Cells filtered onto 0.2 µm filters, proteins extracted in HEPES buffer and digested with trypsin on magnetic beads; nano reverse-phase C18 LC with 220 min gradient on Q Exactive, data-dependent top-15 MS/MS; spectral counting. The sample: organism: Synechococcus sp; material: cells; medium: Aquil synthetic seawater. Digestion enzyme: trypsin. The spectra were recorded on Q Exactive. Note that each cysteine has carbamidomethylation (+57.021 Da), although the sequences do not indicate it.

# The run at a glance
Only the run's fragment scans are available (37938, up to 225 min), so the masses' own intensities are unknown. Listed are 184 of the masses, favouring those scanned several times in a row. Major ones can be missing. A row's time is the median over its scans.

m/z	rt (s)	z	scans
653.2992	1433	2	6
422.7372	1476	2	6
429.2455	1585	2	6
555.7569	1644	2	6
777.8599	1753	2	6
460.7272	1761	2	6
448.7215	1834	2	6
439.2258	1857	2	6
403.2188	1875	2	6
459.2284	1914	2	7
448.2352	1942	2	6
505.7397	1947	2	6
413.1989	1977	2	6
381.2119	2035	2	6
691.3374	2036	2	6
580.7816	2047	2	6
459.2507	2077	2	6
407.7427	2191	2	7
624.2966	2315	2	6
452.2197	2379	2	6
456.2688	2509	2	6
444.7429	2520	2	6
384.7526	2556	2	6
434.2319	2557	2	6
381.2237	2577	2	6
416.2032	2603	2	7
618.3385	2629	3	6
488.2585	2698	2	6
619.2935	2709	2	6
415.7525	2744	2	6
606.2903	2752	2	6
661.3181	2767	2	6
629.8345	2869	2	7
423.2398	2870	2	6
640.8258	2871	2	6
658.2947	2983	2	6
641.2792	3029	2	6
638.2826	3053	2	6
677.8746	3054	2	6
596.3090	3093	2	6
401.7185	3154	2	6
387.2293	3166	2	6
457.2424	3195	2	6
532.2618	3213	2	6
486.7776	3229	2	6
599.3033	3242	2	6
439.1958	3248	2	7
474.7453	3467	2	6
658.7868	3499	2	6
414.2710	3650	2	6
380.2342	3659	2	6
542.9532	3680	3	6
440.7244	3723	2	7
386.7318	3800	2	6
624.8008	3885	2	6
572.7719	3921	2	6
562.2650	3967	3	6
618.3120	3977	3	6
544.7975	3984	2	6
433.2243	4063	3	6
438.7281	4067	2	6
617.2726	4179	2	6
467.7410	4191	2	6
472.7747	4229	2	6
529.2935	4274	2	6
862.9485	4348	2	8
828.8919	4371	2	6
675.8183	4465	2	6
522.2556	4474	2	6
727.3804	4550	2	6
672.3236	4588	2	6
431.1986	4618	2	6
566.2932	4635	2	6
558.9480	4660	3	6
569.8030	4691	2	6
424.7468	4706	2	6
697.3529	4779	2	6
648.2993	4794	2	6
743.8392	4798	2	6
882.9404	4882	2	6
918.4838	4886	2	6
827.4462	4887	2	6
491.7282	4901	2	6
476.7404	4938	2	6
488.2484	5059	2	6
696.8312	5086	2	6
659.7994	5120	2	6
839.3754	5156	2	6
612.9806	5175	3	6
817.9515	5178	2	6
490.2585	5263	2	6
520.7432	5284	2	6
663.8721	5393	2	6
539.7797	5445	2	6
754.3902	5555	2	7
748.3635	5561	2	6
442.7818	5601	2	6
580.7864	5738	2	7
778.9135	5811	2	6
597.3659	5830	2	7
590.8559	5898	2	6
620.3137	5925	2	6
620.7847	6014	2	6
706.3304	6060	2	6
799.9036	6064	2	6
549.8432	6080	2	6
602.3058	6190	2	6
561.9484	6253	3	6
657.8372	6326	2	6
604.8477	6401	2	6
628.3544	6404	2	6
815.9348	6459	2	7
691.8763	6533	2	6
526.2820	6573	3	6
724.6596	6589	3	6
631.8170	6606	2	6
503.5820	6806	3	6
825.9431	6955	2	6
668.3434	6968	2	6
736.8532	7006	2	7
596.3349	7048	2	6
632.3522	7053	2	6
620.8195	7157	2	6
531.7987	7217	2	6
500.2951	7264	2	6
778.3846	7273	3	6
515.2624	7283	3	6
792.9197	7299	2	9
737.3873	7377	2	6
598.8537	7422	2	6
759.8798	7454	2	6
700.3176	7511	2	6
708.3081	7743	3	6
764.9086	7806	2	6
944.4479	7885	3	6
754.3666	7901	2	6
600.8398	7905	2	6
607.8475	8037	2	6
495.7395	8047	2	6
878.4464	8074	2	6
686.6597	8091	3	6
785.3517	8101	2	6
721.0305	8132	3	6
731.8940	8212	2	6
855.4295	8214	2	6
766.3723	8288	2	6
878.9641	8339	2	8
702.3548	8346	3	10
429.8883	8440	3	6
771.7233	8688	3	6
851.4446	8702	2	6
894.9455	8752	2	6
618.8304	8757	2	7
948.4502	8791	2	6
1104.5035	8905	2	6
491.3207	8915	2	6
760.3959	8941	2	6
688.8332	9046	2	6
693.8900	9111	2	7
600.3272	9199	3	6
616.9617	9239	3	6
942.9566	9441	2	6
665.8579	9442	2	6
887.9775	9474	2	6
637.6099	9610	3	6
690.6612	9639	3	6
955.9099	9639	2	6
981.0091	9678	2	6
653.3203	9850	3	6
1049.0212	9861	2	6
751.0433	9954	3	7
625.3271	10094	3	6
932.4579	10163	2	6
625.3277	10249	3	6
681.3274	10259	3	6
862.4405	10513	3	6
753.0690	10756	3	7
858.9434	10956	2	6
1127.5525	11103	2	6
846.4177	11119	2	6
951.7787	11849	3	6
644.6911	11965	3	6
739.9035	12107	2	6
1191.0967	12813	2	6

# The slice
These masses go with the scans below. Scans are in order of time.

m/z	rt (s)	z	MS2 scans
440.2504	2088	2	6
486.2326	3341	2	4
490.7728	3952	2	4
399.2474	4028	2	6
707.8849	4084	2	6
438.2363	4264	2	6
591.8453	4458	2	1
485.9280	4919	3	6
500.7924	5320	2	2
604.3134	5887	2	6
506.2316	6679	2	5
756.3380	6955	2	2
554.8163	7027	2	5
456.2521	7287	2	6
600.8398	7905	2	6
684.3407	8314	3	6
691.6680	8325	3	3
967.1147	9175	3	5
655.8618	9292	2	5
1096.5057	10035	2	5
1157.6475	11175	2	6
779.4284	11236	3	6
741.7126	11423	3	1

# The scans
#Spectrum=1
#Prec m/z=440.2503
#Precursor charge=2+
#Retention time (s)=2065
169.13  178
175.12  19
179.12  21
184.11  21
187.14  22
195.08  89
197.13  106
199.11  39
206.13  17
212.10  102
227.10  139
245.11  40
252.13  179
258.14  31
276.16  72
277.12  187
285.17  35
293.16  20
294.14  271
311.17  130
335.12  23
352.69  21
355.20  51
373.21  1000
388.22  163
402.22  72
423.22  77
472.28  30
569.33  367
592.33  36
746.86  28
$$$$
Likeliest peptide: NPVPVPEK (prob. 0.99)
Peak assignments: 373.21: y3 | 569.33: y5 | 294.14: b3-17 | 169.13: internal PV-28 | 227.10: internal PE | 311.17: b3 | 197.13: internal PV | 212.10: b2 | 195.08: b2-17 | 423.22: internal PVPE | 276.16: y2 | 355.20: y3-18 | 199.11: internal PE-28 | 285.17: y5(2+) | 258.14: y2-18 | 472.28: y4 | 184.11: a2 | 293.16: b3-18

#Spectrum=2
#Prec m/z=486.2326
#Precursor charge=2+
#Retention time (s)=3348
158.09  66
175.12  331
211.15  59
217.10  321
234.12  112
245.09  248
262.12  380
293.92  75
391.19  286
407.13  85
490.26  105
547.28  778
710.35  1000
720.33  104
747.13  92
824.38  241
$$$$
Likeliest peptide: FNYGVSER (prob. 0.99)
Peak assignments: 710.35: y6 | 547.28: y5 | 262.12: b2 | 175.12: y1 | 391.19: y3 | 245.09: b2-17 | 824.38: y7 | 234.12: a2 | 490.26: y4 | 158.09: y1-17

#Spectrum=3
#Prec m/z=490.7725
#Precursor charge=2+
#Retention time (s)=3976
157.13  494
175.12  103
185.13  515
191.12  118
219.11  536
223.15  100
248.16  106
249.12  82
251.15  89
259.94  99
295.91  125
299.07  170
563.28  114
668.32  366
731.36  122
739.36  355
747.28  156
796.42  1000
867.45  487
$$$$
Likeliest peptide: LAAGLDAVTK with a sodium ion in place of a proton (+21.982 Da) (unlocalised) (prob. 0.40)
Peak assignments: 796.42: y8 | 185.13: b2 | 157.13: a2 | 867.45: y9 | 563.28: b6 | 248.16: y2

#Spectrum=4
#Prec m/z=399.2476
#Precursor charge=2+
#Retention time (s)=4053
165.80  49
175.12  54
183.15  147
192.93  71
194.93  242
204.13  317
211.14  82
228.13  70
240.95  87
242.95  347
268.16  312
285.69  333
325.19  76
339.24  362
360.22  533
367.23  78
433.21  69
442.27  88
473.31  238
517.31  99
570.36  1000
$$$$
Likeliest peptide: GGIPLGVGK (prob. 0.99)
Peak assignments: 570.36: y6 | 360.22: y4 | 285.69: y6(2+) | 204.13: y2 | 268.16: internal GIP | 473.31: y5 | 183.15: internal IP-28 | 211.14: internal IP | 367.23: internal PLGV | 325.19: b4 | 228.13: b3

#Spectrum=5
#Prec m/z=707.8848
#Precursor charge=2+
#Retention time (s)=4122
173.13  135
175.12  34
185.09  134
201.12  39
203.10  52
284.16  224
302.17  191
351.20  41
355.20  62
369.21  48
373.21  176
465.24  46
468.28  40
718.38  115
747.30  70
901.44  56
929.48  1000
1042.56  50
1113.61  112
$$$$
Likeliest peptide: TTVALPNGTGQTVR (prob. 0.90)
Peak assignments: 929.48: y9 | 284.16: b3-18 | 302.17: b3 | 373.21: b4 | 173.13: internal TV-28 | 185.09: b2-18 | 718.38: y7 | 1113.61: y11 | 355.20: b4-18 | 203.10: b2 | 1042.56: y10 | 465.24: y9(2+) | 468.28: b5-18 | 201.12: internal TV | 175.12: y1

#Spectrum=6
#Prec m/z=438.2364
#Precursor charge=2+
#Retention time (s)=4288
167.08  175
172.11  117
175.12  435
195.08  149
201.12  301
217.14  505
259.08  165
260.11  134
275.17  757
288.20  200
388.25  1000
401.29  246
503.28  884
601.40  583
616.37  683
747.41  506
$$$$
Likeliest peptide: GAMIDIGAK (prob. 0.99)
Peak assignments: 388.25: y4 | 503.28: y5 | 275.17: y3 | 616.37: y6 | 747.41: y7 | 201.12: y2-17 | 260.11: b3

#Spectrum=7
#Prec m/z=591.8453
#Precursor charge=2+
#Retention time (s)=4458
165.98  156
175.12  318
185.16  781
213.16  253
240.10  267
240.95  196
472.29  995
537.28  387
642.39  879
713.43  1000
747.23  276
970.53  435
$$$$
Likeliest peptide: VLEQAGLPVTR (prob. 0.99)
Peak assignments: 713.43: y7 | 472.29: y4 | 642.39: y6 | 185.16: a2 | 970.53: y9 | 175.12: y1 | 213.16: b2

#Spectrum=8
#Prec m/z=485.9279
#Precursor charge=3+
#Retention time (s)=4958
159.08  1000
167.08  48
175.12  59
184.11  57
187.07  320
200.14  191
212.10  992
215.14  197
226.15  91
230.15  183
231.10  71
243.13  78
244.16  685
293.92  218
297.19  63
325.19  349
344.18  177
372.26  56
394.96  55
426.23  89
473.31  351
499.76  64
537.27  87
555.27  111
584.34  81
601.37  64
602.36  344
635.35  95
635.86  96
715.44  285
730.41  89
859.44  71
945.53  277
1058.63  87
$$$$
Likeliest peptide: DAPNLTELETKPK (prob. 0.50); else DAPNITELETKPK (prob. 0.50)
The I/L forms fit the peaks equally well.
Peak assignments (first sequence): 159.08: a2 | 212.10: internal PN | 244.16: y2 | 473.31: y4 | 325.19: internal PNL | 602.36: y5 | 187.07: b2 | 715.44: y6 | 945.53: y8 | 215.14: internal LT | 230.15: internal TK | 344.18: internal LTE | 635.86: y11(2+) 13C | 635.35: y11(2+) | 226.15: y2-18 | 426.23: internal PNLT | 1058.63: y9 | 584.34: y5-18 | 243.13: internal EL | 231.10: internal TE | 184.11: internal PN-28 | 372.26: y3

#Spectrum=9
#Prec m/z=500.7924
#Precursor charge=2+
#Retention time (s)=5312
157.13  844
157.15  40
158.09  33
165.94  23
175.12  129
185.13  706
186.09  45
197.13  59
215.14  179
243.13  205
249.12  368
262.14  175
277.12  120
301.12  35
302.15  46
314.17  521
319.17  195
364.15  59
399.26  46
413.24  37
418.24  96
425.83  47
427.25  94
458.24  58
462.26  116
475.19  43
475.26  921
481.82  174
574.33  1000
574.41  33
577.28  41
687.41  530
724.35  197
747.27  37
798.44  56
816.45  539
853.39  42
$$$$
Likeliest peptide: ALEIVGVGSR (prob. 0.99)
Peak assignments: 574.33: y6 | 475.26: y5 | 157.13: a2 | 185.13: b2 | 816.45: y8 | 687.41: y7 | 314.17: b3 | 243.13: internal LE | 319.17: y3 | 215.14: internal LE-28 | 175.12: y1 | 418.24: y4 | 427.25: b4 | 458.24: y5-17 | 798.44: y8-18 | 399.26: a4 | 302.15: y3-17 | 158.09: y1-17

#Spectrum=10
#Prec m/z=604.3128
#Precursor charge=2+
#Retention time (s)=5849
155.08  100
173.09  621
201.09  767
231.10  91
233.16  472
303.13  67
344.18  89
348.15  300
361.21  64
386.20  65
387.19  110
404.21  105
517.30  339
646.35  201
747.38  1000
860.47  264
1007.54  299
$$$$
Likeliest peptide: AEFITEIQEK (prob. 0.99)
Peak assignments: 747.38: y6 | 201.09: b2 | 173.09: a2 | 517.30: y4 | 348.15: b3 | 1007.54: y8 | 860.47: y7 | 646.35: y5 | 387.19: y3-17 | 404.21: y3 | 231.10: internal TE | 386.20: y3-18

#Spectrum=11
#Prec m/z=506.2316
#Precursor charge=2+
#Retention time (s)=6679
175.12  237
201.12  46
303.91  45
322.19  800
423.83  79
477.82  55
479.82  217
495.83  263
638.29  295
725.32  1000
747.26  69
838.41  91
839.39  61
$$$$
Likeliest peptide: (+42.01)-MISSNDFR (prob. 0.99)
Peak assignments: 725.32: y6 | 322.19: y2 | 638.29: y5 | 175.12: y1 | 838.41: y7 | 201.12: internal IS

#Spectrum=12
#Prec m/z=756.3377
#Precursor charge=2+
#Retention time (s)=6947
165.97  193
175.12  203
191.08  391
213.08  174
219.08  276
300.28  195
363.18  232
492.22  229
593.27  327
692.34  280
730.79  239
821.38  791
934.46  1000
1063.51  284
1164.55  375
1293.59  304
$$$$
Likeliest peptide: SMETELEVTEGMR (prob. 0.99)
Peak assignments: 934.46: y8 | 821.38: y7 | 191.08: a2 | 1164.55: y10 | 593.27: y5 | 1293.59: y11 | 1063.51: y9 | 692.34: y6 | 219.08: b2 | 363.18: y3 | 492.22: y4 | 175.12: y1

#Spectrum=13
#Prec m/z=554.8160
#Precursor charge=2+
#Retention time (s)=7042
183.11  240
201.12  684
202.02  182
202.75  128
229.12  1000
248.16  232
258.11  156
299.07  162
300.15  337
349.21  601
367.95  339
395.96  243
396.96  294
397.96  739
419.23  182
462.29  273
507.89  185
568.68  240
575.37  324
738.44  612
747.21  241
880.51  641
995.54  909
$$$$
Likeliest peptide: IDAAYLLTTK (prob. 0.99)
Peak assignments: 229.12: b2 | 995.54: y9 | 201.12: a2 | 880.51: y8 | 738.44: y6 | 349.21: y3 | 300.15: b3 | 575.37: y5 | 462.29: y4 | 248.16: y2 | 419.23: internal AAYL | 258.11: internal DAA

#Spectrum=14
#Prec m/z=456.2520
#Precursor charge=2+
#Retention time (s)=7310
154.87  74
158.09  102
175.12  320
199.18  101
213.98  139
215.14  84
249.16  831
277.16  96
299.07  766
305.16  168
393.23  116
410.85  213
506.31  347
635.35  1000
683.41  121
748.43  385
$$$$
Likeliest peptide: YIELAFR (prob. 0.99)
Peak assignments: 635.35: y5 | 249.16: a2 | 748.43: y6 | 506.31: y4 | 175.12: y1 | 305.16: y2-17 | 393.23: y3 | 158.09: y1-17 | 277.16: b2

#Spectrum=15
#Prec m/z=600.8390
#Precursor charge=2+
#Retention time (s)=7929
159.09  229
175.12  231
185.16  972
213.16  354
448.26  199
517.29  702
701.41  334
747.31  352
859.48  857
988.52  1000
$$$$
Likeliest peptide: VLESAALGWVR (prob. 0.99)
Peak assignments: 988.52: y9 | 185.16: a2 | 859.48: y8 | 517.29: y4 | 213.16: b2 | 701.41: y6 | 175.12: y1 | 159.09: Imm-W

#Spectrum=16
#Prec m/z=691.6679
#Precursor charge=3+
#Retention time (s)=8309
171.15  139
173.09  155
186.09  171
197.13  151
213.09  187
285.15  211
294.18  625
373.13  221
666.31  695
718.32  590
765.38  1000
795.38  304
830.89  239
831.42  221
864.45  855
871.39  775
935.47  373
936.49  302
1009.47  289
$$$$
Likeliest peptide: VGQQAPDFTATAVVDQEFK with a sodium ion in place of a proton (+21.982 Da) (unlocalised) (prob. 0.90)
Peak assignments: 765.38: y6 | 864.45: y7 | 666.31: y5 | 294.18: y2 | 718.32: b7 | 935.47: y8 | 795.38: y14(2+) | 830.89: y15(2+) | 373.13: internal DQE | 285.15: b3 | 186.09: internal GQ | 173.09: internal TA

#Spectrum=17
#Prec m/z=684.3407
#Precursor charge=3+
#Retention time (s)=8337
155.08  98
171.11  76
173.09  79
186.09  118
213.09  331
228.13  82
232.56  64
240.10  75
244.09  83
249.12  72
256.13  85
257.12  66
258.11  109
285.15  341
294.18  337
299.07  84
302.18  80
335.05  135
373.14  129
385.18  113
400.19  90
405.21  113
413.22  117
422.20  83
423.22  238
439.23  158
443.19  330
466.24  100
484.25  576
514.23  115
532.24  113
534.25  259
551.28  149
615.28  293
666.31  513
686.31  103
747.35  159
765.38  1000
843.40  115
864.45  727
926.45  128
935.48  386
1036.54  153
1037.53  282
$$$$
Relative to scan 16, the neutral mass is about 21.98 Da lighter. The peaks in common include scan 16's b3, y2, y5, y6, y7 and y8.
Likeliest peptide: VGQQAPDFTATAVVDQEFK (prob. 0.99)
Peak assignments: 765.38: y6 | 864.45: y7 | 484.25: b5 | 666.31: y5 | 935.48: y8 | 285.15: b3 | 294.18: y2 | 213.09: internal PD | 534.25: y4-17 | 423.22: y3 | 1036.54: y9 | 551.28: y4 | 373.14: internal DQE | 186.09: internal GQ | 413.22: b4 | 843.40: b8 | 385.18: internal GQQA | 532.24: internal PDFTA | 405.21: y3-18 | 258.11: internal QE | 466.24: b5-18 | 155.08: internal TA-18 | 244.09: internal DQ | 173.09: internal TA | 171.11: internal AV | 240.10: internal QE-18 | 249.12: internal FT | 257.12: internal QQ

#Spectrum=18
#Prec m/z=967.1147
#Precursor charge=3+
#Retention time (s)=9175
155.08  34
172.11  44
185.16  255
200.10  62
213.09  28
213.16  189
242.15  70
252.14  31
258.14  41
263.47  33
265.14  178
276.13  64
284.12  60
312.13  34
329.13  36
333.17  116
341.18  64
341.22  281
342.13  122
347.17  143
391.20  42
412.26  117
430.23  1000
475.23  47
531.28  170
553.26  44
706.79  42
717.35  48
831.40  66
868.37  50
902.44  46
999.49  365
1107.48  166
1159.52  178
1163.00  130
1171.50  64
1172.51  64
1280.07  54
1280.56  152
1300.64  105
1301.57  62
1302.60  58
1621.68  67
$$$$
Likeliest peptide: VLQAFQYVQSNPDEVCPANWTPGEK and a sodium ion in place of a proton (+21.982 Da), position not fixed by the fragments (prob. 0.90)
Peak assignments: 430.23: y4 | 999.49: y9 | 341.22: b3 | 185.16: a2 | 213.16: b2 | 1159.52: y10 | 531.28: y5 | 347.17: internal QAF | 412.26: b4 | 333.17: y3 | 242.15: internal LQ | 1621.68: y14 | 831.40: y7 | 276.13: internal FQ | 200.10: internal QA | 284.12: internal PGE | 1280.07: y22(2+) | 868.37: y15(2+) | 717.35: y6 | 475.23: internal QAFQ | 902.44: y8 | 172.11: internal QA-28 | 391.20: internal QYV | 258.14: y2-18 | 329.13: internal CPA | 155.08: internal PG

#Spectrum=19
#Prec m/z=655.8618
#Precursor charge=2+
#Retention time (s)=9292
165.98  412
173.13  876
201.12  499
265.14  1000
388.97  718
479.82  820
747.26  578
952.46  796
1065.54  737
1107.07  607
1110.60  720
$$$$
Likeliest peptide: not identified

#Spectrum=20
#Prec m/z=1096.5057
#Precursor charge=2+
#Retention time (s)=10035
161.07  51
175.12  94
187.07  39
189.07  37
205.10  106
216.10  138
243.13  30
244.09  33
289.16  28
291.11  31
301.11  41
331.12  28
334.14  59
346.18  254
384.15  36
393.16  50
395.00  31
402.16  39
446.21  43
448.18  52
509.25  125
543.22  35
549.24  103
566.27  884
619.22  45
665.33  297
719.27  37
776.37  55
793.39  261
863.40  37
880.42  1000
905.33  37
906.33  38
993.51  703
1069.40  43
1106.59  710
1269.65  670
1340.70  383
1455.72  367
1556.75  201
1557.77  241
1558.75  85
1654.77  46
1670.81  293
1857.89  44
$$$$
Likeliest peptide: no reliable match

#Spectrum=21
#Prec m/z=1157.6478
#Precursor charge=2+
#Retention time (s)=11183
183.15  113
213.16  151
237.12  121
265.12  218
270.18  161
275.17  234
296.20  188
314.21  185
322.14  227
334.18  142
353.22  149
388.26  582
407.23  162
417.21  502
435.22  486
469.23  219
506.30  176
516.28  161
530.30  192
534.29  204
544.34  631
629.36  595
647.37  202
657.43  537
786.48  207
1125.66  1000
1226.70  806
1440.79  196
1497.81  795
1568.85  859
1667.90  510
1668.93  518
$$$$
Likeliest peptide: LVTYGIVAGDVTPIEEIGVIGAK (prob. 0.99)
Peak assignments: 1125.66: y11 | 1568.85: y16 | 1226.70: y12 | 1497.81: y15 | 544.34: y6 | 629.36: b6-18 | 388.26: y4 | 657.43: y7 | 435.22: internal TYGI | 275.17: y3 | 322.14: internal TYG | 469.23: internal PIEE | 265.12: internal TY | 786.48: y8 | 534.29: b5 | 647.37: b6 | 1440.79: y14 | 296.20: b3-18 | 314.21: b3 | 506.30: a5 | 270.18: internal GIV | 516.28: b5-18 | 213.16: b2 | 334.18: internal YGI | 237.12: internal TY-28

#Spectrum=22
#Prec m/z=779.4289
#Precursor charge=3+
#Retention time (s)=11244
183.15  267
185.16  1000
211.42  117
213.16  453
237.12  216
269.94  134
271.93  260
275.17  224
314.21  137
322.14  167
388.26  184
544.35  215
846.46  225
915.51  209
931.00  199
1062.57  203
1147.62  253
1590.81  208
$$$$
Likeliest peptide: LVTYGIVAGDVTPIEEIGVIGAK, carrying a sodium ion in place of a proton (+21.982 Da) at an undetermined site (prob. 0.40)
Peak assignments: 185.16: a2 | 213.16: b2 | 1147.62: y11 | 275.17: y3 | 544.35: y6 | 1590.81: y16 | 1062.57: y21(2+) | 388.26: y4 | 314.21: b3

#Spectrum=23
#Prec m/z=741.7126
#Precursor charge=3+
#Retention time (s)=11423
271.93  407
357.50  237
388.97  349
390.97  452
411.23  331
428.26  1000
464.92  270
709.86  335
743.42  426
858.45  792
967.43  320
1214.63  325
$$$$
Likeliest peptide: SVHEPMQTGITAIDAMIPVGR (prob. 0.60)
Peak assignments: 428.26: y4 | 858.45: y8 | 743.42: y7 | 411.23: y4-17 | 967.43: b9

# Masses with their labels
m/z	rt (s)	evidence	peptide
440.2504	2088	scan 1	NPVPVPEK
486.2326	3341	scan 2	FNYGVSER
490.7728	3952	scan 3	LAAGLDAVTK + a sodium ion in place of a proton (+21.982 Da) (site open) (only a guess)
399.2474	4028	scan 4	GGIPLGVGK
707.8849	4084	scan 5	TTVALPNGTGQTVR
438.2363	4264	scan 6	GAMIDIGAK
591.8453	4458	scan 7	VLEQAGLPVTR
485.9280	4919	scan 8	DAPNLTELETKPK (I or L uncertain)
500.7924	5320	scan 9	ALEIVGVGSR
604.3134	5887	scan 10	AEFITEIQEK
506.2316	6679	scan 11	(+42.01)-MISSNDFR
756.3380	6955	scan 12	SMETELEVTEGMR
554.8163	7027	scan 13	IDAAYLLTTK
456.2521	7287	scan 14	YIELAFR
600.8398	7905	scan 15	VLESAALGWVR
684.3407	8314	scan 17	VGQQAPDFTATAVVDQEFK
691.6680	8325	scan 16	VGQQAPDFTATAVVDQEFK plus a sodium ion in place of a proton (+21.982 Da), site not determined
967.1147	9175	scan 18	VLQAFQYVQSNPDEVCPANWTPGEK and a sodium ion in place of a proton (+21.982 Da), position not fixed by the fragments
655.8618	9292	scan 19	unknown
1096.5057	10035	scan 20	unknown
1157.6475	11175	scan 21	LVTYGIVAGDVTPIEEIGVIGAK
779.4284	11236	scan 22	LVTYGIVAGDVTPIEEIGVIGAK + a sodium ion in place of a proton (+21.982 Da) (site open) (only a guess)
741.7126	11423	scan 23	SVHEPMQTGITAIDAMIPVGR (uncertain)